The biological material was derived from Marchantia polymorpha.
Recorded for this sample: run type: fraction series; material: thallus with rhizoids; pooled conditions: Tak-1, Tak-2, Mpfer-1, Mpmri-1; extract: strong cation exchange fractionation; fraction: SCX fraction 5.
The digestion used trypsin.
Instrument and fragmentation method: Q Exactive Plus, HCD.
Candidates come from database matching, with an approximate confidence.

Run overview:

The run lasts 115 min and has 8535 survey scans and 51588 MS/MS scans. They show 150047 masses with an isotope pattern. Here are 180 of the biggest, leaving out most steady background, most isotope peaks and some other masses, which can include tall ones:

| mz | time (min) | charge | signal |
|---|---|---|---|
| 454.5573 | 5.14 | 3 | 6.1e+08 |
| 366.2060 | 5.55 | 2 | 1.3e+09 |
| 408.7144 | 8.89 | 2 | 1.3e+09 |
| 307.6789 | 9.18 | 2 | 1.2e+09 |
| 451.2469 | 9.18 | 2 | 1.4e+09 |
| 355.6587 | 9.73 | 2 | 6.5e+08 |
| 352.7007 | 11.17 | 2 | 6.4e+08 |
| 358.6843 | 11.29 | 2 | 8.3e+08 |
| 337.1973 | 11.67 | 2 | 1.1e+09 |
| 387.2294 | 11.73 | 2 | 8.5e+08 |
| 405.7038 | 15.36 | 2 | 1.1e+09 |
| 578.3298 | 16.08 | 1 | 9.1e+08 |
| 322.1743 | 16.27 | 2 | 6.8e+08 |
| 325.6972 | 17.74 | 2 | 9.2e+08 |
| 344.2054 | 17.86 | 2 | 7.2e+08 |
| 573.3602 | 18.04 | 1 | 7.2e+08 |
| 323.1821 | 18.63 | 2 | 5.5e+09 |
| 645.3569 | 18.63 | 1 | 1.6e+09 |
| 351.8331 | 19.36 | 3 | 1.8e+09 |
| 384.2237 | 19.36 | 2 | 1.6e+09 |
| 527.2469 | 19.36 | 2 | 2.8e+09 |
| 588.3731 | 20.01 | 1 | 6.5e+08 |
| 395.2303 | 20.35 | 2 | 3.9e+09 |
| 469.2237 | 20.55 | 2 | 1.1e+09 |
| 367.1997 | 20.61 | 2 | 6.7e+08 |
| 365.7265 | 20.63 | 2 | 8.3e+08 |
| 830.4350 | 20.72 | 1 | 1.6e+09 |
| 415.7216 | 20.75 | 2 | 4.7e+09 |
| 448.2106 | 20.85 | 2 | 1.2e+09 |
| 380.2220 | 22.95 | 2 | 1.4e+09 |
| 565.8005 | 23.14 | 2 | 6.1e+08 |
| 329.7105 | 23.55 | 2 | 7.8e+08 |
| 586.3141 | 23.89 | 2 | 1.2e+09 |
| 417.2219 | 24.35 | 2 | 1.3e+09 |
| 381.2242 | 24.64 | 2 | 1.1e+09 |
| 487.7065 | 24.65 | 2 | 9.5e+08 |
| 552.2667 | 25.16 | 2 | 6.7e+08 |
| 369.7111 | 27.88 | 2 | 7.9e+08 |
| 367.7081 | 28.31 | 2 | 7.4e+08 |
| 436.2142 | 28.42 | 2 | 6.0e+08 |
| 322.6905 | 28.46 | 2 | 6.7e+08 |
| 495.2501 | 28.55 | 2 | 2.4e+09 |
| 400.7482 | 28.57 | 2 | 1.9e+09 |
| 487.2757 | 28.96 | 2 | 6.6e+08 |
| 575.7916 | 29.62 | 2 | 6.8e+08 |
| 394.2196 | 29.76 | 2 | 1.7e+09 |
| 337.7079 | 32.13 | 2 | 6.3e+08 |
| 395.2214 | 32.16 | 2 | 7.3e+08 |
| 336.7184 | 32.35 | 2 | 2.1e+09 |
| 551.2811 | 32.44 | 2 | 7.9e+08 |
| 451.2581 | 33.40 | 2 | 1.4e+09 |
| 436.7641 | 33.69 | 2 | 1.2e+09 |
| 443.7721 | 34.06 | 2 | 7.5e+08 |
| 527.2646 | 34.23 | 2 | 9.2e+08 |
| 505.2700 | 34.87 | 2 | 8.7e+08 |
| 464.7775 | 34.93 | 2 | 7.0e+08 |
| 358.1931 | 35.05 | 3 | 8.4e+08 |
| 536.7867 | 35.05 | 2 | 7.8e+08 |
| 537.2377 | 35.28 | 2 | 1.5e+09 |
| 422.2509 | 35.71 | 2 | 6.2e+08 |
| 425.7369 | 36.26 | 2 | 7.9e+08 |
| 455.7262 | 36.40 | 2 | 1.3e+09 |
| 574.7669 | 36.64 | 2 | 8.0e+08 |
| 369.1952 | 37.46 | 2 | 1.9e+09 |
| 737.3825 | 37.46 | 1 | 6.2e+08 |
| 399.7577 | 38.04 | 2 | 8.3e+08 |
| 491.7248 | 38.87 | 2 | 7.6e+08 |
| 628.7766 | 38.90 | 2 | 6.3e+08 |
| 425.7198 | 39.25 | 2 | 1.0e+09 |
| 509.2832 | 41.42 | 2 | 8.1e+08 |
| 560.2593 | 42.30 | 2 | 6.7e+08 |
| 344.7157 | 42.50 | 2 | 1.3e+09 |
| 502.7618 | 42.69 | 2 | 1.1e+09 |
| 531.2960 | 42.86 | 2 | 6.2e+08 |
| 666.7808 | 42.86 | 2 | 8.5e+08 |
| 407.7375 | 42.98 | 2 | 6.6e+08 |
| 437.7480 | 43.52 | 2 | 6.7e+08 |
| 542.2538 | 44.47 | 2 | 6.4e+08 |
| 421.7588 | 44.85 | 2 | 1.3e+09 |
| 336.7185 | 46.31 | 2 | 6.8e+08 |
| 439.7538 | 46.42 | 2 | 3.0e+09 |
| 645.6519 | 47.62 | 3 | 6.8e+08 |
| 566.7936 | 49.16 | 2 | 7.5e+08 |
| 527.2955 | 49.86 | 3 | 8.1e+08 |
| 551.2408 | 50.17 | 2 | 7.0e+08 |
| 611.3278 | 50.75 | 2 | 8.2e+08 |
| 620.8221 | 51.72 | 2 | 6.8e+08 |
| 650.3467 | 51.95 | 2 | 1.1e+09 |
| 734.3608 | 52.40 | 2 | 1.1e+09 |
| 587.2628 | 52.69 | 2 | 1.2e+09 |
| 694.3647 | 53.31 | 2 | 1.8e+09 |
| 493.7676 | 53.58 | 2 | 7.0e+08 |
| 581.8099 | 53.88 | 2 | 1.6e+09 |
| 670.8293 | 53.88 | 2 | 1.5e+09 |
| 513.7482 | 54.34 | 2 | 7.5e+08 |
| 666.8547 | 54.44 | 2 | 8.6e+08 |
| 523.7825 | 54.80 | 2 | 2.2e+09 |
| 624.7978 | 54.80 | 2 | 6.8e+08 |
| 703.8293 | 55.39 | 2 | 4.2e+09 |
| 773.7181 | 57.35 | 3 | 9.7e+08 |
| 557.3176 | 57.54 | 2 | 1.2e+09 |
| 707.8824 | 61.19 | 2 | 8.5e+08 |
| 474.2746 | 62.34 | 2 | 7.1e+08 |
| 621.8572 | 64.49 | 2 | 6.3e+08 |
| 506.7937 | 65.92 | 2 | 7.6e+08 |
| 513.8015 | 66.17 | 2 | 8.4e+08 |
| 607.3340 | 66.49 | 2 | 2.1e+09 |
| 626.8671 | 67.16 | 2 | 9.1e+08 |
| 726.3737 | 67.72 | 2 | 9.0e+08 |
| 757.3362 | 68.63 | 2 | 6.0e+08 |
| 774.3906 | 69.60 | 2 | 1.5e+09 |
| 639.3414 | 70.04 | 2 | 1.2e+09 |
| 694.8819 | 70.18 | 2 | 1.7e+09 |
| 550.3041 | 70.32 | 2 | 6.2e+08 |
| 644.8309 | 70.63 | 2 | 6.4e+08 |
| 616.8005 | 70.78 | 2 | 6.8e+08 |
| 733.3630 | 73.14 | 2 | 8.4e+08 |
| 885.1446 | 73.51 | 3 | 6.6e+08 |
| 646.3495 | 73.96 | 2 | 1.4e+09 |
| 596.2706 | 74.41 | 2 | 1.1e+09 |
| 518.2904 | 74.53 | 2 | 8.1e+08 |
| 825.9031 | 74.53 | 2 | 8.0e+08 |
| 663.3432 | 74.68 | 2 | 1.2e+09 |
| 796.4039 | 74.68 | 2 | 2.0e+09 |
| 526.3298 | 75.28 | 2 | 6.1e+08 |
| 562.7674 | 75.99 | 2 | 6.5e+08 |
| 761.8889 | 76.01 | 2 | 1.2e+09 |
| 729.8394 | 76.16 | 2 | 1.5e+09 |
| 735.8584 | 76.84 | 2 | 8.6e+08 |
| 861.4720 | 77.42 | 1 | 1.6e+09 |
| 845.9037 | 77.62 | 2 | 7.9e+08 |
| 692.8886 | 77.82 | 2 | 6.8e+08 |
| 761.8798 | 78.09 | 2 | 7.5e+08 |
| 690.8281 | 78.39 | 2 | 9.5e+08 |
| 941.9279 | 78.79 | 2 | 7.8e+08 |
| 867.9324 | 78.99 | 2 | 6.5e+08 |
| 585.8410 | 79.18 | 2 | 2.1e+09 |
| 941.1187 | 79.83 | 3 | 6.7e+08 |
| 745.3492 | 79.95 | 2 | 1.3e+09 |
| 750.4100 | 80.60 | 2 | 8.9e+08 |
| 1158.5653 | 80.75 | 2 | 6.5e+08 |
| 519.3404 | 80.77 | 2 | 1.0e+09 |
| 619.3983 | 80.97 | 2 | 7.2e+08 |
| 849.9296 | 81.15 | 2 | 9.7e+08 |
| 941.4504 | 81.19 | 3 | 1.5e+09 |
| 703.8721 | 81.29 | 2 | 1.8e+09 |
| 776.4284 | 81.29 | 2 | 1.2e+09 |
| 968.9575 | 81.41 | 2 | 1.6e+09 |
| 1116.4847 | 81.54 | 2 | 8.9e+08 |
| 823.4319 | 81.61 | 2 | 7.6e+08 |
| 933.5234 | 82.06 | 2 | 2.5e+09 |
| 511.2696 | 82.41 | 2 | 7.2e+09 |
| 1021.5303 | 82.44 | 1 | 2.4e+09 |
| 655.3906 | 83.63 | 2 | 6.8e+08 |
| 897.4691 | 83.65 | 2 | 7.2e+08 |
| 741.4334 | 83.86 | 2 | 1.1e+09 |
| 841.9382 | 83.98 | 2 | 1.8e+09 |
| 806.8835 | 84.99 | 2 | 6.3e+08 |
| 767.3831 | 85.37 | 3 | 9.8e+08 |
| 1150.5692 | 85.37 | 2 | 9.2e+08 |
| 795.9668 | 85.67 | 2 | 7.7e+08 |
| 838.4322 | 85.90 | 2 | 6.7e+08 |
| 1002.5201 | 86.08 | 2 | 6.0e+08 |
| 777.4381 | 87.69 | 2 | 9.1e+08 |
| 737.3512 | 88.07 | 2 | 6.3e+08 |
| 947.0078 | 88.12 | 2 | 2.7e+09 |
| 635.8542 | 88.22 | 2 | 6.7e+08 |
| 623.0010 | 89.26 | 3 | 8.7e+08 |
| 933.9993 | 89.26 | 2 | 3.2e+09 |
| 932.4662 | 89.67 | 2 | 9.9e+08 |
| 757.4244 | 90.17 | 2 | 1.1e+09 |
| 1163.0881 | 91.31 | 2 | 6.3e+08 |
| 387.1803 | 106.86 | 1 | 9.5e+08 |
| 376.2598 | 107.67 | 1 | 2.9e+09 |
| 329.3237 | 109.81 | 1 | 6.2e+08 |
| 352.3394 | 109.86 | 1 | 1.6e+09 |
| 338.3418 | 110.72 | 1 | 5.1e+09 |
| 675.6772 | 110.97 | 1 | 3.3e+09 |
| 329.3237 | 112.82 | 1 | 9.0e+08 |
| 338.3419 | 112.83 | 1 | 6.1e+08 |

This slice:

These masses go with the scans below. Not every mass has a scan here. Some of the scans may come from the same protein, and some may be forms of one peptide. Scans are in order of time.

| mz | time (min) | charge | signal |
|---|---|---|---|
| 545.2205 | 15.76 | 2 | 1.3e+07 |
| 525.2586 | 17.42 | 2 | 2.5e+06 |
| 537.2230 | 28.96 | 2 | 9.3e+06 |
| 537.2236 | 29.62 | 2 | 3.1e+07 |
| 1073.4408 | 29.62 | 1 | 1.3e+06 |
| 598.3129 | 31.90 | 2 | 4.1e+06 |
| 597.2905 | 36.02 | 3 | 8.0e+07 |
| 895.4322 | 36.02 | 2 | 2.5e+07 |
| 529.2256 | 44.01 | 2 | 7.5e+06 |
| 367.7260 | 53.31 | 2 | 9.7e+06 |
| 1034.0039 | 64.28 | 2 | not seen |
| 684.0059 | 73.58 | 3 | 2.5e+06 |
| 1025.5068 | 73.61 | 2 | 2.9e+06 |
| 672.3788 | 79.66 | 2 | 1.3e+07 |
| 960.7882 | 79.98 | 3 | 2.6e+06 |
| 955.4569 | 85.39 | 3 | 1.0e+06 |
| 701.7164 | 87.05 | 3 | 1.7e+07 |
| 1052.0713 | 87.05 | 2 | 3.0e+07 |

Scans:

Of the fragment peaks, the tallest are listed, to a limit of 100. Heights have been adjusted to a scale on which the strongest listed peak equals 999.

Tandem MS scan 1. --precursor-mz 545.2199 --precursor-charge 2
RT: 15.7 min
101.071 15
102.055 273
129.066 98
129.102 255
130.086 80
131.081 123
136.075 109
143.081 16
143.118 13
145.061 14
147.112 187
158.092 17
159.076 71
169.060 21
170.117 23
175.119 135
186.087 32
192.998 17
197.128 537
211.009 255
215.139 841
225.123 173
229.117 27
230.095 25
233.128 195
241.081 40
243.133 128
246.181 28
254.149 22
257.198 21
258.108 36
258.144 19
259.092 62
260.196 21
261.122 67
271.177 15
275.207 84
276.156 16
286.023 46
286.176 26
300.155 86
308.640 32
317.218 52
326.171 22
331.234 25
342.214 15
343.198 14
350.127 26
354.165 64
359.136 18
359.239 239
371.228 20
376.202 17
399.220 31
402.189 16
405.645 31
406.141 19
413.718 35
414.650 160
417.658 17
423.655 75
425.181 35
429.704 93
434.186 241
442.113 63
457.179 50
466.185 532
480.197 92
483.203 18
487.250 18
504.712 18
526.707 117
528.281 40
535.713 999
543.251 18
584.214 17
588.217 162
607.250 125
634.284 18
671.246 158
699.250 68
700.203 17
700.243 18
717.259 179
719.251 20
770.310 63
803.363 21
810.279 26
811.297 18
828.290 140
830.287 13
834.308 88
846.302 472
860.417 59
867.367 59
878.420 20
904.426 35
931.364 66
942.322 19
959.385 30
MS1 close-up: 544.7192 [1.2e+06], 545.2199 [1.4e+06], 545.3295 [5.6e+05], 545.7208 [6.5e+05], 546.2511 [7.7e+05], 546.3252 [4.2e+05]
Assignment: SAPYSM(ox)M(ox)DR
How sure: 0.90
Peak labels: y1 (175.119); y4 (584.214); y5 (671.246); y6 (834.308); y6 2+ (417.658); y7 (931.364); y7 2+ (466.185); b2 (159.076); y1-NH3 (158.092); y5-CH4SO (607.250); y6-CH4SO (770.310); y7-CH4SO (867.367); y7-CH4SO 2+ (434.186); y7-H2O 2+ (457.179); a2 (131.081); imm(Y) (136.075)

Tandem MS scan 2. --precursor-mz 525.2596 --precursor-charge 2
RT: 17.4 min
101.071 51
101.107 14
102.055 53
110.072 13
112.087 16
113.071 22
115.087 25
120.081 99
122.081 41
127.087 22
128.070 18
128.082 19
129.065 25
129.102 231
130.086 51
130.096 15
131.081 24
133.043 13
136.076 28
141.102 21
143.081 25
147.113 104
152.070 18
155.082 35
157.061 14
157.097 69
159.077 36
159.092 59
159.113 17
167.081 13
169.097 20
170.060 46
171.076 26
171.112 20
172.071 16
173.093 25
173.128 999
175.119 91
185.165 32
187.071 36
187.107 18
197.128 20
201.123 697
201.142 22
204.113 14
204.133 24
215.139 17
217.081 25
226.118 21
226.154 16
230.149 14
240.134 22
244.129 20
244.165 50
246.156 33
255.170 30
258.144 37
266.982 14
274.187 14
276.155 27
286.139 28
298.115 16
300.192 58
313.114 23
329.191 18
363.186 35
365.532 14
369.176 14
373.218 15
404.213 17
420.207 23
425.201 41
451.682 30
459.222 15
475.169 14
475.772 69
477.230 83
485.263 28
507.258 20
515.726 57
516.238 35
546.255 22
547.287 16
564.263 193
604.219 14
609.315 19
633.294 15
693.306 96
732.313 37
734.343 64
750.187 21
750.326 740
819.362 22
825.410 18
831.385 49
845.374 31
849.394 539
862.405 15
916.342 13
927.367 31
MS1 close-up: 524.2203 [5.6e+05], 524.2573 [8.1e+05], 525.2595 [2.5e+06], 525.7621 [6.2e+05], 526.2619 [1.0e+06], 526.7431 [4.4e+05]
Assignment: SLVGESGGSEK
How sure: 0.99
Peak labels: y1 (147.113); y2 (276.155); y3 (363.186); y4 (420.207); y5 (477.230); y6 (564.263); y7 (693.306); y8 (750.326); y9 (849.394); y9 2+ (425.201); b2 (201.123); b3 (300.192); y1-H2O (129.102); y1-NH3 (130.086); y2-H2O (258.144); y5-H2O (459.222); y6-H2O (546.255); y8-H2O (732.313); y9-H2O (831.385); a2 (173.128); internal VG (157.097); internal GE-CO (159.077); internal GE (187.071); internal ES (217.081); internal VGE (286.139); imm(K) (101.107); imm(E) (102.055)

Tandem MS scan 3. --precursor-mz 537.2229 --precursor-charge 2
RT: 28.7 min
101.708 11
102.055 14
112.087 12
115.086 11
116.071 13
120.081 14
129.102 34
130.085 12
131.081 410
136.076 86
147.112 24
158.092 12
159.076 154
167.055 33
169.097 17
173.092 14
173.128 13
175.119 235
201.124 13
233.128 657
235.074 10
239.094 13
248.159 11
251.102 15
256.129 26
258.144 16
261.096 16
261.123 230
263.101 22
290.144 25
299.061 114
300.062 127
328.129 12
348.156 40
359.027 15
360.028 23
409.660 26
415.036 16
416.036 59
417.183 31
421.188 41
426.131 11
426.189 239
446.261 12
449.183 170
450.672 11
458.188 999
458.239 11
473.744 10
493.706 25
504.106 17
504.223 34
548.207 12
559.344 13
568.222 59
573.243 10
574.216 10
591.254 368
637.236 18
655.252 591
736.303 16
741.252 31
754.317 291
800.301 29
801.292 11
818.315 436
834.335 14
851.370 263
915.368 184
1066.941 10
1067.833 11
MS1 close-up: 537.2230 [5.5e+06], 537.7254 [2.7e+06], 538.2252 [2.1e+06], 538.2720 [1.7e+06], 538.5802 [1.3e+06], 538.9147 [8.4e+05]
Against scan 1, the neutral mass is about 15.99 Da lighter. Recurring here: that scan's b2 and y1. Shifted by that mass, divided by the ion's charge: that scan's y4 to 568.222, y5 to 655.252, y6 to 818.315, y6 2+ to 409.660, y7 to 915.368.
Assignment: SAPYSM(ox)MDR
How sure: 0.95
Peak labels: y1 (175.119); y2 (290.144); y3 (421.188); y4 (568.222); y5 (655.252); y5 2+ (328.129); y6 (818.315); y6 2+ (409.660); y7 (915.368); y7 2+ (458.188); y8 2+ (493.706); b2 (159.076); b3 (256.129); y1-NH3 (158.092); y4-CH4SO (504.223); y5-CH4SO (591.254); y5-H2O (637.236); y6-CH4SO (754.317); y6-H2O (800.301); y6-NH3 (801.292); y7-CH4SO (851.370); y7-CH4SO 2+ (426.189); y7-H2O 2+ (449.183); a2 (131.081); internal AP (169.097); internal PY-CO (233.128); internal SM(ox) (235.074); internal YS (251.102); internal PY (261.123); internal PYS (348.156); internal PYSM(ox)MD (741.252); imm(R-NH3) (112.087); imm(Y) (136.076)

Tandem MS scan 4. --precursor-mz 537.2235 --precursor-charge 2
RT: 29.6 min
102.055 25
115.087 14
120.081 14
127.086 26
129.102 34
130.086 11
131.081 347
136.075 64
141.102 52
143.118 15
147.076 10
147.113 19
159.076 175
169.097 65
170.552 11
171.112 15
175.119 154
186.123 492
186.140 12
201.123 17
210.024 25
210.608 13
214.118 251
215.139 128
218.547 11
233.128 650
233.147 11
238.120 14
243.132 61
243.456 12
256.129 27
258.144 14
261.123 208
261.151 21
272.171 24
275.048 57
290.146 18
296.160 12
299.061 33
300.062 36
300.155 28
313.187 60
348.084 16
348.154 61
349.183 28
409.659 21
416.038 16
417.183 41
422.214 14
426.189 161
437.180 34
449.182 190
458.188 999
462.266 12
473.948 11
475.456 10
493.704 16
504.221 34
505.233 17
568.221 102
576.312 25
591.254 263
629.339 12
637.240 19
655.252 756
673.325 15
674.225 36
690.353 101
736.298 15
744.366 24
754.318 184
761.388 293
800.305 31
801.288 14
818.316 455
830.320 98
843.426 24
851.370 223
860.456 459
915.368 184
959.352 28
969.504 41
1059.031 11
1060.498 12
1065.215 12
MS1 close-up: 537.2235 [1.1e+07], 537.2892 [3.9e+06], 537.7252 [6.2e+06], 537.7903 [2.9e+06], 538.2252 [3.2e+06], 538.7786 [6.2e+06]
The same precursor as scan 3. A modification may sit on another residue here, which would move the fragments between the two sites. Shared peaks include scan 3's y2, y4, y5, y6, y6 2+, y7, y7 2+ and y8 2+.
Assignment: SAPYSMM(ox)DR
How sure: 0.95
Peak labels: y1 (175.119); y2 (290.146); y3 (437.180); y4 (568.221); y5 (655.252); y6 (818.316); y6 2+ (409.659); y7 (915.368); y7 2+ (458.188); y8 2+ (493.704); b2 (159.076); b3 (256.129); y4-CH4SO (504.221); y5-CH4SO (591.254); y5-H2O (637.240); y6-CH4SO (754.318); y6-H2O (800.305); y6-NH3 (801.288); y7-CH4SO (851.370); y7-CH4SO 2+ (426.189); y7-H2O 2+ (449.182); b3-H2O (238.120); a2 (131.081); internal AP-CO (141.102); internal AP (169.097); internal PY-CO (233.128); internal PY (261.123); internal PYS (348.154); imm(Y) (136.075)

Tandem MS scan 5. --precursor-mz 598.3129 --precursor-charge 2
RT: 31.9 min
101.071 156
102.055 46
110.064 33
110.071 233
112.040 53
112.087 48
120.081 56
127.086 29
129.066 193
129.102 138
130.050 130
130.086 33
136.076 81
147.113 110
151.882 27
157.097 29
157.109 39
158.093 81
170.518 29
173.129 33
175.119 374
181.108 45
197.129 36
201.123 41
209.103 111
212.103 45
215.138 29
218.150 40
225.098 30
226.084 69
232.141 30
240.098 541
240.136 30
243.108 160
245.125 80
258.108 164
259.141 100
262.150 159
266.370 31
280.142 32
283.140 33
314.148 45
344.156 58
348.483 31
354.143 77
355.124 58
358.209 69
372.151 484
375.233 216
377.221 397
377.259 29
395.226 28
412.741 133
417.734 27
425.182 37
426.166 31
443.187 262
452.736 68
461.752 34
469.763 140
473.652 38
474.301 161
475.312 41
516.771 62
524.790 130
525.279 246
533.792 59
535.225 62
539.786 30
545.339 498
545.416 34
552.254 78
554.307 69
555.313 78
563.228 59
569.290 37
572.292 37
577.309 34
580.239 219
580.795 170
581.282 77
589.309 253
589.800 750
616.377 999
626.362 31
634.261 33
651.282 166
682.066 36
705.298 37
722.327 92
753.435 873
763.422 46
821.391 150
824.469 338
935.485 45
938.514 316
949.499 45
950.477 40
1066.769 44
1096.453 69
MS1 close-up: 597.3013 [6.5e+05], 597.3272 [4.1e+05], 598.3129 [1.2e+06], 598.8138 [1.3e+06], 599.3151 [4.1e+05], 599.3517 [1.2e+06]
Assignment: (ac)-SQNAHAAVLSR
How sure: 0.99
Peak labels: y1 (175.119); y2 (262.150); y3 (375.233); y4 (474.301); y5 (545.339); y6 (616.377); y7 (753.435); y7 2+ (377.221); y8 (824.469); y8 2+ (412.741); y9 (938.514); y9 2+ (469.763); y10 2+ (533.792); b1 (130.050); b2 (258.108); b3 (372.151); b4 (443.187); b5 (580.239); b6 (651.282); b7 (722.327); b8 (821.391); y1-H2O (157.109); y1-NH3 (158.093); y2-NH3 (245.125); y3-NH3 (358.209); y10-H2O 2+ (524.790); y10-NH3 2+ (525.279); b2-H2O (240.098); b3-H2O (354.143); b3-NH3 (355.124); b4-H2O (425.182); b4-NH3 (426.166); b6-NH3 (634.261); b7-NH3 (705.298); a1 (102.055); a3 (344.156); a5 (552.254); parent-H2O 2+ (589.309); parent-NH3 2+ (589.800); internal LS-CO (173.129); internal AH-CO (181.108); internal LS (201.123); internal AH (209.103); internal QN (243.108); internal AHA (280.142); imm(Q) (101.071); imm(H) (110.071); imm(R-NH3) (112.087)

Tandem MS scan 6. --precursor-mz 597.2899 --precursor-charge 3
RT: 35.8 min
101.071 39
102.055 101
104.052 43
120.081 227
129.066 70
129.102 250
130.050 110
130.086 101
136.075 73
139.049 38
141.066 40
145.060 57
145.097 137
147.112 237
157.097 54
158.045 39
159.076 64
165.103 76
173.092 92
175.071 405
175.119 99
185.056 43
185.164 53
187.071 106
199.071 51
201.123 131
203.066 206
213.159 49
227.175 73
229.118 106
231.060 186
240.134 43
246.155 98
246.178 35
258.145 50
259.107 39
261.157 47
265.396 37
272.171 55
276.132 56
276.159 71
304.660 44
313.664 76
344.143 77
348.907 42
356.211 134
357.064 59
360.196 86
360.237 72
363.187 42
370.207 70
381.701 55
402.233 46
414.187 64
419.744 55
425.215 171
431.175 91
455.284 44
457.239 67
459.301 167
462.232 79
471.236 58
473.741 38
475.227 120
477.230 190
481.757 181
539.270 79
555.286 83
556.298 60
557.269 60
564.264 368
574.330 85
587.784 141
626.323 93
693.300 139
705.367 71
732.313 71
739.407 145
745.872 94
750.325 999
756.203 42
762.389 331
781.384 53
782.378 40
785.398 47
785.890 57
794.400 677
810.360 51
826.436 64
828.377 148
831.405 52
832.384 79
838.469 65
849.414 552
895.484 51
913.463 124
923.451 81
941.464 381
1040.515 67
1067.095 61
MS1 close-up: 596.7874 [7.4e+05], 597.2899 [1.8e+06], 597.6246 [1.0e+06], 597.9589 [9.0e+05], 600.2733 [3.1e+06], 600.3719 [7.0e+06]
Relative to scan 2, the neutral mass is about 740.34 Da heavier. The peaks in common include scan 2's y1, y2, y3, y5, y6, y7 and y8. Moved by the same mass: that scan's b2 to 941.464 (b9 here).
Assignment: DSPTRPSSLVGESGGSEK
How sure: 0.99
Peak labels: y1 (147.112); y2 (276.159); y3 (363.187); y5 (477.230); y6 (564.264); y7 (693.300); y8 (750.325); y15 2+ (745.872); y16 2+ (794.400); b2 (203.066); b5 (557.269); b8 (828.377); b9 (941.464); b9 2+ (471.236); y1-H2O (129.102); y1-NH3 (130.086); y2-H2O (258.145); y3-H2O 2+ (173.092); y8-H2O (732.313); y16-H2O 2+ (785.398); y16-NH3 2+ (785.890); b2-H2O (185.056); b8-H2O (810.360); b9-H2O (923.451); b9-H2O 2+ (462.232); a2 (175.071); internal SG (145.060); internal VG (157.097); internal GE-CO (159.076); internal LV-CO (185.164); internal GE (187.071); internal SL (201.123); internal LV (213.159); internal PTRPSS (626.323); imm(E) (102.055)

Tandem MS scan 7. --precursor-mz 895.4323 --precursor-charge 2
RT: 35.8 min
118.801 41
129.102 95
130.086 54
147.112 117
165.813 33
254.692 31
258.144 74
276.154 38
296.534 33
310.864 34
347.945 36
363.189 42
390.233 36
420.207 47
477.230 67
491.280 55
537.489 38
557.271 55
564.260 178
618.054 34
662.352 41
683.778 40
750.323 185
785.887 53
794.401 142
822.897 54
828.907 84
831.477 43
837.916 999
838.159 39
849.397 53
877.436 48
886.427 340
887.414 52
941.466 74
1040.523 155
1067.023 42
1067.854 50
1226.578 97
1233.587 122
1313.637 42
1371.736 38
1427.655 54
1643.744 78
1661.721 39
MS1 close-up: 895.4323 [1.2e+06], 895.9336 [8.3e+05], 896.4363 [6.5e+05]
The same neutral mass as scan 6, in a different charge state and at about the same time. The peaks in common include scan 6's b9, y1, y2, y3, y5, y6, y8 and y16 2+.
Assignment: DSPTRPSSLVGESGGSEK
How sure: 0.99
Peak labels: y1 (147.112); y2 (276.154); y3 (363.189); y4 (420.207); y5 (477.230); y6 (564.260); y8 (750.323); y9 (849.397); y13 (1233.587); y16 2+ (794.401); y17 2+ (837.916); b5 (557.271); b9 (941.466); b10 (1040.523); b13 (1313.637); b15 (1427.655); b17 (1643.744); y1-H2O (129.102); y1-NH3 (130.086); y2-H2O (258.144); y16-NH3 2+ (785.887); y17-H2O 2+ (828.907); parent-H2O 2+ (886.427)

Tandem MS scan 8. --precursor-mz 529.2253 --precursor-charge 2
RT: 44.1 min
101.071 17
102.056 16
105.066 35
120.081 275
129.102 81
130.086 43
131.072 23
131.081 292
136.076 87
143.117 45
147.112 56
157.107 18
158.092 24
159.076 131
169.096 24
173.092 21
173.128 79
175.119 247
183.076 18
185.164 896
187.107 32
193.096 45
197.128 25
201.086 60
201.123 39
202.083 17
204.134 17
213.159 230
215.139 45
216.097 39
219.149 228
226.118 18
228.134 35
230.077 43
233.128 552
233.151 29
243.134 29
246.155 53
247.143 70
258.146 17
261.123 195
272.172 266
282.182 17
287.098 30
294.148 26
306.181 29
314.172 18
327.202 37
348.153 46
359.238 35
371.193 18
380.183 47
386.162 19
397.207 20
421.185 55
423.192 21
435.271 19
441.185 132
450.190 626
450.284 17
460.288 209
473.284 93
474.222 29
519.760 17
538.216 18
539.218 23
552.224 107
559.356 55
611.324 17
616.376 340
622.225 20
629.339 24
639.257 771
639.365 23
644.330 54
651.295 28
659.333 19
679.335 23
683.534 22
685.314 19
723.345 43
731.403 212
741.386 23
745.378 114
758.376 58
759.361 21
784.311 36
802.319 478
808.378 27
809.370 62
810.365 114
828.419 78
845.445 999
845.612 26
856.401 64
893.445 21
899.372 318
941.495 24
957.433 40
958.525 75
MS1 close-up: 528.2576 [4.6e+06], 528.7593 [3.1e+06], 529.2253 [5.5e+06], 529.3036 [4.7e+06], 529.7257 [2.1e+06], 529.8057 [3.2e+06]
Relative to scan 3, this peptide measures about 16.00 Da lighter. Shared peaks include that scan's b2, y1 and y3. Moved by the same mass, divided by the ion's charge: scan 3's y4 to 552.224, y5 to 639.257, y6 to 802.319, y7 to 899.372, y7 2+ to 450.190.
Assignment: SAPYSMMDR
How sure: 0.99
Peak labels: y1 (175.119); y3 (421.185); y4 (552.224); y5 (639.257); y6 (802.319); y7 (899.372); y7 2+ (450.190); b2 (159.076); y1-H2O (157.107); y1-NH3 (158.092); y5-NH3 (622.225); y6-H2O (784.311); y7-H2O 2+ (441.185); a2 (131.081); a3 (228.134); internal PYS (348.153); imm(Y) (136.076)
Likely interfering peptide: VINDGVTIAR/2 at m/z 529.30, with b2 (213.159); y2 (246.155); b3 (327.202); y3 (359.238); y4 (460.288); y5 (559.356); y6 (616.376); y7 (731.403); y8 (845.445); y9 (958.525)

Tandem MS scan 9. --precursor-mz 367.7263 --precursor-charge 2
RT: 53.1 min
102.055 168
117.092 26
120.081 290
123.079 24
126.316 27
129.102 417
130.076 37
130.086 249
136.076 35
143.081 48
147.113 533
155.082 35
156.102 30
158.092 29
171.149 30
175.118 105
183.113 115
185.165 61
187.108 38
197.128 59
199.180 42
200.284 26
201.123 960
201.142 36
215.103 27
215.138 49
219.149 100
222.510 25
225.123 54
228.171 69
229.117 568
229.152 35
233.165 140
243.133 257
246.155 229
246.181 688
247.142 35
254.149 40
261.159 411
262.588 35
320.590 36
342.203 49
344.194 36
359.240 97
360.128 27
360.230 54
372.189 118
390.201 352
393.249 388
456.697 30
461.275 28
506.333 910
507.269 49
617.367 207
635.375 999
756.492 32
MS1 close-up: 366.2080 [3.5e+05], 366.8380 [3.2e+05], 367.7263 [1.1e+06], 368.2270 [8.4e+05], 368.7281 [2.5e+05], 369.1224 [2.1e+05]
Assignment: unknown

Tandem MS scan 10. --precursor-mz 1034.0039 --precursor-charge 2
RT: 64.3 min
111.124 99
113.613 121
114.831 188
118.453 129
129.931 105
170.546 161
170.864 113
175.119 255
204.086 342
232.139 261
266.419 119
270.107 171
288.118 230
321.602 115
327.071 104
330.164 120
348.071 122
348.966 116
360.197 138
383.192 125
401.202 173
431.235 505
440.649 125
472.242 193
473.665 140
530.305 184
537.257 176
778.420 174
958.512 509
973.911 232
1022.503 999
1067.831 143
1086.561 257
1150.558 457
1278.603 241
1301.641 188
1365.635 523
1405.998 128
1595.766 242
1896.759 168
Assignment: ASELATQSQGAPM(ox)FTVAQGR isolated at M+1
How sure: 0.95
Peak labels: y1 (175.119); y2 (232.139); y3 (360.197); y4 (431.235); y5 (530.305); y7 (778.420); y9 (1022.503); y11 (1150.558); y12 (1278.603); y13 (1365.635); b3 (288.118); b4 (401.202); b5 (472.242); y9-CH4SO (958.512); y11-CH4SO (1086.561); b3-H2O (270.107); b4-H2O (383.192); internal SEL (330.164)

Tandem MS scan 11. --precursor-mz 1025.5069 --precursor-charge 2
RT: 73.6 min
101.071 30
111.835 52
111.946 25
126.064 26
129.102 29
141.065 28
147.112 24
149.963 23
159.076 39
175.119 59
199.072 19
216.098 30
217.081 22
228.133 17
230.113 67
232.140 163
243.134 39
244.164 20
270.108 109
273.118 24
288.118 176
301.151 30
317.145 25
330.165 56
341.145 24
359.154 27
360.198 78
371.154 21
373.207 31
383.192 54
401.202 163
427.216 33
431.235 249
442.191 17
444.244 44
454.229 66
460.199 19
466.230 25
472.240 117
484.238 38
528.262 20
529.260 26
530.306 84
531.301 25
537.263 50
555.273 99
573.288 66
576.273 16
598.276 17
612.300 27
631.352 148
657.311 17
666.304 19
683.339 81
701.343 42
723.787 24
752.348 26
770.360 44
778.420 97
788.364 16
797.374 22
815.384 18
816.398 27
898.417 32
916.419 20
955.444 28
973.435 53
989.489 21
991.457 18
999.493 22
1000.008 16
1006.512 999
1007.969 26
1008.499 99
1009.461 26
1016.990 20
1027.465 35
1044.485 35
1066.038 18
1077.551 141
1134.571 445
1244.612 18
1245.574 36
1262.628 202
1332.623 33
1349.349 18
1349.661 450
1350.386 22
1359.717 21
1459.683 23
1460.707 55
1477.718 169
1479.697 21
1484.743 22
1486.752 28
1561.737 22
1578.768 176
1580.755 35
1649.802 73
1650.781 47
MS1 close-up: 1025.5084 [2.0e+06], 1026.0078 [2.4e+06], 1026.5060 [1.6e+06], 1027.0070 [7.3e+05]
Assignment: ASELATQSQGAPMFTVAQGR
How sure: 0.99
Peak labels: y1 (175.119); y2 (232.140); y3 (360.198); y4 (431.235); y5 (530.306); y6 (631.352); y7 (778.420); y9 (1006.512); y10 (1077.551); y11 (1134.571); y12 (1262.628); y13 (1349.661); y14 (1477.718); y15 (1578.768); y16 (1649.802); b2 (159.076); b3 (288.118); b4 (401.202); b5 (472.240); b6 (573.288); b7 (701.343); b11 (1044.485); y9-NH3 (989.489); y12-H2O (1244.612); y13-NH3 (1332.623); y15-NH3 (1561.737); y16-H2O 2+ (816.398); b2-H2O (141.065); b3-H2O (270.108); b4-H2O (383.192); b5-H2O (454.229); b6-H2O (555.273); b7-H2O (683.339); b8-H2O (770.360); b9-H2O (898.417); b10-H2O (955.444); b11-NH3 (1027.465); a4 (373.207); a5 (444.244); parent-NH3 2+ (1016.990); internal SE-H2O (199.072); internal QS (216.098); internal SE (217.081); internal TQ (230.113); internal EL (243.134); internal SQG (273.118); internal ATQ (301.151); internal TQS (317.145); internal SEL (330.165); imm(Q) (101.071)

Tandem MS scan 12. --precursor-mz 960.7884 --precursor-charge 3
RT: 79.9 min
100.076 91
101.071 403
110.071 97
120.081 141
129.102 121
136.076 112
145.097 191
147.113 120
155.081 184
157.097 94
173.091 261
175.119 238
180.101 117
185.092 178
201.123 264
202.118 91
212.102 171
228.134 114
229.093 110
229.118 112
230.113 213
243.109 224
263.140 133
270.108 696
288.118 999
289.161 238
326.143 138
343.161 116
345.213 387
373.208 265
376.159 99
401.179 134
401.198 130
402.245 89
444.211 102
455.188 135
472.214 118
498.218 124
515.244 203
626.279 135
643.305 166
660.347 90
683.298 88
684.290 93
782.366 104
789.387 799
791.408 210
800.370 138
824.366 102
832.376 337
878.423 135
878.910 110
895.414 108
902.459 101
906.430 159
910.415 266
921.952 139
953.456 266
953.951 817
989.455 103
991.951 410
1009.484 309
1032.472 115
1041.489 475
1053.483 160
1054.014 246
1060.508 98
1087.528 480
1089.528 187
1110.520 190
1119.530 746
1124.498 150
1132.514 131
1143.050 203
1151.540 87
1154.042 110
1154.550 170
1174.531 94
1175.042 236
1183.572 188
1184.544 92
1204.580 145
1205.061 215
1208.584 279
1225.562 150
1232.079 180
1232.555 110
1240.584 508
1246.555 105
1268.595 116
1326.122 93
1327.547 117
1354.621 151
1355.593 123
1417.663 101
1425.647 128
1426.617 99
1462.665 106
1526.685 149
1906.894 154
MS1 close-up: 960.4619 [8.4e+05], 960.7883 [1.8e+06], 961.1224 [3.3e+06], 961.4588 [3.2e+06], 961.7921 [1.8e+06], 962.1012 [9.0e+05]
Assignment: ATDLNQGVVYGVHTAETAM(ox)DEM(ox)LINR
How sure: 0.99
Peak labels: y1 (175.119); y2 (289.161); y3 (402.245); y6 (791.408); y7 (906.430); y8 (1053.483); y9 (1124.498); y10 (1225.562); y11 (1354.621); y12 (1425.647); y13 (1526.685); y14 2+ (832.376); y16 2+ (910.415); y17 2+ (991.951); y18 2+ (1041.489); y20 2+ (1119.530); y21 2+ (1183.572); y22 2+ (1240.584); b2 (173.091); b3 (288.118); b4 (401.198); b5 (515.244); b6 (643.305); y9-CH4SO (1060.508); y14-CH4SO 2+ (800.370); y16-CH4SO 2+ (878.423); y18-CH4SO 2+ (1009.484); y18-H2O 2+ (1032.472); y20-CH4SO 2+ (1087.528); y20-H2O 2+ (1110.520); y21-NH3 2+ (1175.042); y22-CH4SO 2+ (1208.584); y22-NH3 2+ (1232.079); b2-H2O (155.081); b3-H2O (270.108); b5-NH3 (498.218); b6-NH3 (626.279); b7-NH3 (683.298); b8-NH3 (782.366); b22-H2O 2+ (1174.531); a2 (145.097); a4 (373.208); internal GV-CO (129.102); internal GV (157.097); internal DL-CO (201.123); internal LN (228.134); internal DL (229.118); internal NQ (243.109); internal VY (263.140); internal DLN (343.161); internal TDLN (444.211); imm(Q) (101.071); imm(H) (110.071); imm(Y) (136.076)

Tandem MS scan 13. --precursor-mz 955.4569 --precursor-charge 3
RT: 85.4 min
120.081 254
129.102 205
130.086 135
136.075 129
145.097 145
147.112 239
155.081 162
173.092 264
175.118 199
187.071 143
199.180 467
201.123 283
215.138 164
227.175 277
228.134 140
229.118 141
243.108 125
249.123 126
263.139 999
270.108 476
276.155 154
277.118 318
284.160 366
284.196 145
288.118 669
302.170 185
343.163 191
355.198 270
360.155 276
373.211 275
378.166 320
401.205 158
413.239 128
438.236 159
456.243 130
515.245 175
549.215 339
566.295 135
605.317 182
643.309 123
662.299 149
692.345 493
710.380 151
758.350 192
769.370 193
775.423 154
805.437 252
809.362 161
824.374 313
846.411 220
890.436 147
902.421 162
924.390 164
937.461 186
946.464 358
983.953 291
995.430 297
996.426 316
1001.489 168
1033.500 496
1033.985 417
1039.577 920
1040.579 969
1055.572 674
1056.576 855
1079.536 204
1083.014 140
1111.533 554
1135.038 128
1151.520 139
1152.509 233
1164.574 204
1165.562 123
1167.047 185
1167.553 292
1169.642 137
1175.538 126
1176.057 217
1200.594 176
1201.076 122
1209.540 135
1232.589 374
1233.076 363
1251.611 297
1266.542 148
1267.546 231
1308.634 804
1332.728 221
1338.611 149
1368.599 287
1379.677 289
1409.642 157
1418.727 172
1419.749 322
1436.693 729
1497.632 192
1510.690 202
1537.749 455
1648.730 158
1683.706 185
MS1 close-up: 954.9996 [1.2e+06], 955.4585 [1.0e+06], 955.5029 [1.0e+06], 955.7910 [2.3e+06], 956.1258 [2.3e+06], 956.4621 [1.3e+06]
Relative to scan 12, the neutral mass is about 15.99 Da lighter. The peaks in common include scan 12's b2, b3, b4, b5, b6 and y1. Shifted by that mass: scan 12's y6 to 775.423, y7 to 890.436, y11 to 1338.611, y12 to 1409.642, y13 to 1510.690.
Assignment: ATDLNQGVVYGVHTAETAM(ox)DEMLINR
How sure: 0.98
Peak labels: y1 (175.118); y6 (775.423); y7 (890.436); y10 (1209.540); y11 (1338.611); y12 (1409.642); y13 (1510.690); y14 2+ (824.374); y16 2+ (902.421); y17 2+ (983.953); y18 2+ (1033.500); y19 2+ (1083.014); y20 2+ (1111.533); y22 2+ (1232.589); b2 (173.092); b3 (288.118); b4 (401.205); b5 (515.245); b6 (643.309); b22 2+ (1175.538); y18-CH4SO 2+ (1001.489); y20-CH4SO 2+ (1079.536); y21-NH3 2+ (1167.047); b2-H2O (155.081); b3-H2O (270.108); b12-NH3 (1200.594); a2 (145.097); internal DLN (343.163); imm(Y) (136.075); y21-NH3 2+ isotope (1167.553)
Likely interfering peptide: LSTATGAGSMDLLSSLEEK/2 at m/z 955.47, with y1 (147.112); b2 (201.123); y2 (276.155); b3 (302.170); b4 (373.211); y5 (605.317); y6 (692.345); y10 (1164.574); y11 (1251.611); y12 (1308.634); y13 (1379.677); y14 (1436.693); y15 (1537.749)

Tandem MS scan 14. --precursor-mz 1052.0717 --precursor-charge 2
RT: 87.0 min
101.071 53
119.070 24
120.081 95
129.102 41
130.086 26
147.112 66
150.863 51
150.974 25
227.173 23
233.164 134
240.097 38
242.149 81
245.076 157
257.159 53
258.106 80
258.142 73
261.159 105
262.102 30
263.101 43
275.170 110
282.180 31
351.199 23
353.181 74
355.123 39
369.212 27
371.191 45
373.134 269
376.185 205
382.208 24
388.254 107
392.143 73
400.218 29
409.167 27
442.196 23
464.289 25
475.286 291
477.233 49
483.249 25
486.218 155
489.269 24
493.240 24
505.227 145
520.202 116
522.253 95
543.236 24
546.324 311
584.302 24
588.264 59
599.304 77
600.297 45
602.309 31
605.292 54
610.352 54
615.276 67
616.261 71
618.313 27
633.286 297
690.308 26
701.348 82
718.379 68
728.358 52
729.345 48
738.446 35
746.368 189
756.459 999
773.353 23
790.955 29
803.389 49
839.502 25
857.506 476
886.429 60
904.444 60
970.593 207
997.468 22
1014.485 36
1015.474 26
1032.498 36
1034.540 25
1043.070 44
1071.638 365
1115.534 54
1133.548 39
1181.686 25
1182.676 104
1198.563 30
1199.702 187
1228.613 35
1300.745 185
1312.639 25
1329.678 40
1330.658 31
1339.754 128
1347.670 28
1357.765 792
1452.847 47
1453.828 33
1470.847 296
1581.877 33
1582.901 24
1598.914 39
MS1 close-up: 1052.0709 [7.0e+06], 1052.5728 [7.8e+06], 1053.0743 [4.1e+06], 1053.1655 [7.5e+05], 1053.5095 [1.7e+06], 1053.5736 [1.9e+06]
Assignment: LFDEQLGTQTLTPIASLQK
How sure: 0.99
Peak labels: y1 (147.112); y2 (275.170); y3 (388.254); y4 (475.286); y5 (546.324); y7 (756.459); y8 (857.506); y9 (970.593); y10 (1071.638); y11 (1199.702); y12 (1300.745); y13 (1357.765); y14 (1470.847); y15 (1598.914); b2 (261.159); b3 (376.185); b4 (505.227); b5 (633.286); b6 (746.368); b7 (803.389); b8 (904.444); b9 (1032.498); b10 (1133.548); b12 (1347.670); y1-H2O (129.102); y1-NH3 (130.086); y2-H2O (257.159); y2-NH3 (258.142); y7-H2O (738.446); y8-H2O (839.502); y11-H2O (1181.686); y11-NH3 (1182.676); y13-H2O (1339.754); y14-H2O (1452.847); y14-NH3 (1453.828); y15-NH3 (1581.877); y15-H2O 2+ (790.955); b5-H2O (615.276); b5-NH3 (616.261); b6-H2O (728.358); b6-NH3 (729.345); b8-H2O (886.429); b9-H2O (1014.485); b9-NH3 (1015.474); b10-H2O (1115.534); b11-H2O (1228.613); b12-NH3 (1330.658); a2 (233.164); a4 (477.233); a5 (605.292); a6 (718.379); parent-H2O 2+ (1043.070); internal EQ-H2O (240.097); internal QL (242.149); internal DE (245.076); internal EQ (258.106); internal FD (263.101); internal PIA (282.180); internal EQL-H2O (353.181); internal DEQ-H2O (355.123); internal PIAS (369.212); internal EQL (371.191); internal DEQ (373.134); internal FDE (392.143); internal QLGT (400.218); internal DEQL (486.218); internal FDEQ (520.202); internal PIASLQ (610.352); imm(Q) (101.071); imm(F) (120.081)

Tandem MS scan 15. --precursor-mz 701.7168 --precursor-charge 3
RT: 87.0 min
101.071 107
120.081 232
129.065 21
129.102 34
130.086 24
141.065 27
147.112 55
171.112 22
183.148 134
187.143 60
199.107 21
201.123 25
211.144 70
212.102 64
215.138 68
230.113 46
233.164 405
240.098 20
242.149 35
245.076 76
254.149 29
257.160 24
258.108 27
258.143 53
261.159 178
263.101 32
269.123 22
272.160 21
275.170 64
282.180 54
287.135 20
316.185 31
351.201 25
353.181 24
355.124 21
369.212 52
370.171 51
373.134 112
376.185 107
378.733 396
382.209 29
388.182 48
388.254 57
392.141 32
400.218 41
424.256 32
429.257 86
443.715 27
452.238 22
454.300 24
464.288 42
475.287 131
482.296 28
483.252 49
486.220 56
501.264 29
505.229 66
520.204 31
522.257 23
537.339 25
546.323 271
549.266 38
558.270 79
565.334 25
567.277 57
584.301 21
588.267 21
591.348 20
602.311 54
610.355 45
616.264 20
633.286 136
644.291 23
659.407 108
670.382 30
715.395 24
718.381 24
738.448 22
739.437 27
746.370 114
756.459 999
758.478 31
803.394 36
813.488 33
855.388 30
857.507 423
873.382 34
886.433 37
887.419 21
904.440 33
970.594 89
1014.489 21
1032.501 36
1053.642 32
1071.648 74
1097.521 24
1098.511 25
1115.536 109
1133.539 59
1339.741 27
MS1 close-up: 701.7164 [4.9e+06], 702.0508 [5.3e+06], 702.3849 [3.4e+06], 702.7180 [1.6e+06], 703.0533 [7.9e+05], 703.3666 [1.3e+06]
Same neutral mass as scan 14, in a different charge state and at about the same time. Recurring here: scan 14's y1, y2, y3, y4, y5, y7, y8 and y9.
Assignment: LFDEQLGTQTLTPIASLQK
How sure: 0.99
Peak labels: y1 (147.112); y2 (275.170); y3 (388.254); y4 (475.287); y5 (546.323); y6 (659.407); y7 (756.459); y7 2+ (378.733); y8 (857.507); y8 2+ (429.257); y9 (970.594); b2 (261.159); b3 (376.185); b4 (505.229); b5 (633.286); b6 (746.370); b7 (803.394); b8 (904.440); b9 (1032.501); b10 (1133.539); y1-H2O (129.102); y1-NH3 (130.086); y2-H2O (257.160); y2-NH3 (258.143); y7-H2O (738.448); y7-NH3 (739.437); y11-H2O 2+ (591.348); y13-H2O 2+ (670.382); b5-NH3 (616.264); b8-H2O (886.433); b8-NH3 (887.419); b9-H2O (1014.489); b10-H2O (1115.536); a2 (233.164); internal LG (171.112); internal PI-CO (183.148); internal TL-CO (187.143); internal TP (199.107); internal SL (201.123); internal PI (211.144); internal TQ-H2O (212.102); internal TL (215.138); internal TQ (230.113); internal EQ-H2O (240.098); internal QL (242.149); internal DE (245.076); internal LGT-H2O (254.149); internal EQ (258.108); internal FD (263.101); internal GTQ-H2O (269.123); internal LGT (272.160); internal PIA (282.180); internal GTQ (287.135); internal TLT (316.185); internal DEQ-H2O (355.124); internal PIAS (369.212); internal DEQ (373.134); internal GTQT (388.182); internal FDE (392.141); internal QLGT (400.218); internal PIASL (482.296); internal DEQL (486.220); internal FDEQ (520.204); internal PIASLQ (610.355); imm(Q) (101.071); imm(F) (120.081)

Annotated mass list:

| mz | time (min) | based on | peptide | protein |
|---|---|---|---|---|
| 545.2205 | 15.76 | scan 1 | SAPYSM(ox)M(ox)DR | NAD-dependent epimerase/dehydratase domain-containing protein (A0A176WNV3) |
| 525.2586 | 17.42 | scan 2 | SLVGESGGSEK | NAD-dependent epimerase/dehydratase domain-containing protein (A0A176WNV3) |
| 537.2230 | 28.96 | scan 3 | SAPYSM(ox)MDR | NAD-dependent epimerase/dehydratase domain-containing protein (A0A176WNV3) |
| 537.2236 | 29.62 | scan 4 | SAPYSMM(ox)DR | NAD-dependent epimerase/dehydratase domain-containing protein (A0A176WNV3) |
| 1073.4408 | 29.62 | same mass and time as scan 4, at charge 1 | SAPYSMM(ox)DR | NAD-dependent epimerase/dehydratase domain-containing protein (A0A176WNV3) |
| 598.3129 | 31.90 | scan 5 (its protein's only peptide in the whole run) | (ac)-SQNAHAAVLSR | Auxin-responsive protein (A0AAF6BNN5) (rests on one peptide) |
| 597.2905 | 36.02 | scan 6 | DSPTRPSSLVGESGGSEK | NAD-dependent epimerase/dehydratase domain-containing protein (A0A176WNV3) |
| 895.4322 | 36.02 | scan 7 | DSPTRPSSLVGESGGSEK | NAD-dependent epimerase/dehydratase domain-containing protein (A0A176WNV3) |
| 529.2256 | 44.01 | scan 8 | SAPYSMMDR | NAD-dependent epimerase/dehydratase domain-containing protein (A0A176WNV3) |
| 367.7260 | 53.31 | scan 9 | unassigned | - |
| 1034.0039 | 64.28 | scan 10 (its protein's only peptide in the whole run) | ASELATQSQGAPM(ox)FTVAQGR isolated at M+1 | Cysteine protease (A0A176VRQ9) (rests on one peptide) |
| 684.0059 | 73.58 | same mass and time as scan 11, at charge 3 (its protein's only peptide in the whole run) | ASELATQSQGAPMFTVAQGR | Cysteine protease (A0A176VRQ9) (rests on one peptide) |
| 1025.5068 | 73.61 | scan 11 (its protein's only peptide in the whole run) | ASELATQSQGAPMFTVAQGR | Cysteine protease (A0A176VRQ9) (rests on one peptide) |
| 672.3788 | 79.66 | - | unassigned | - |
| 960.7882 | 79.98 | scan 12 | ATDLNQGVVYGVHTAETAM(ox)DEM(ox)LINR | NAD-dependent epimerase/dehydratase domain-containing protein (A0A176WNV3) |
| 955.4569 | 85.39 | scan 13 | ATDLNQGVVYGVHTAETAM(ox)DEMLINR | NAD-dependent epimerase/dehydratase domain-containing protein (A0A176WNV3) |
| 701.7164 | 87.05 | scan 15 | LFDEQLGTQTLTPIASLQK | NAD-dependent epimerase/dehydratase domain-containing protein (A0A176WNV3) |
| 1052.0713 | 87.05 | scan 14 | LFDEQLGTQTLTPIASLQK | NAD-dependent epimerase/dehydratase domain-containing protein (A0A176WNV3) |

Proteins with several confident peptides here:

- Scans 1, 2, 3, 4, 6, 7, 8, 12, 13, 14 and 15: 5 peptides of NAD-dependent epimerase/dehydratase domain-containing protein (AXG93_1757s1090, A0A176WNV3). These scans cover residues 78-95, 132-150, 196-204 and 298-323 of its 491 residues.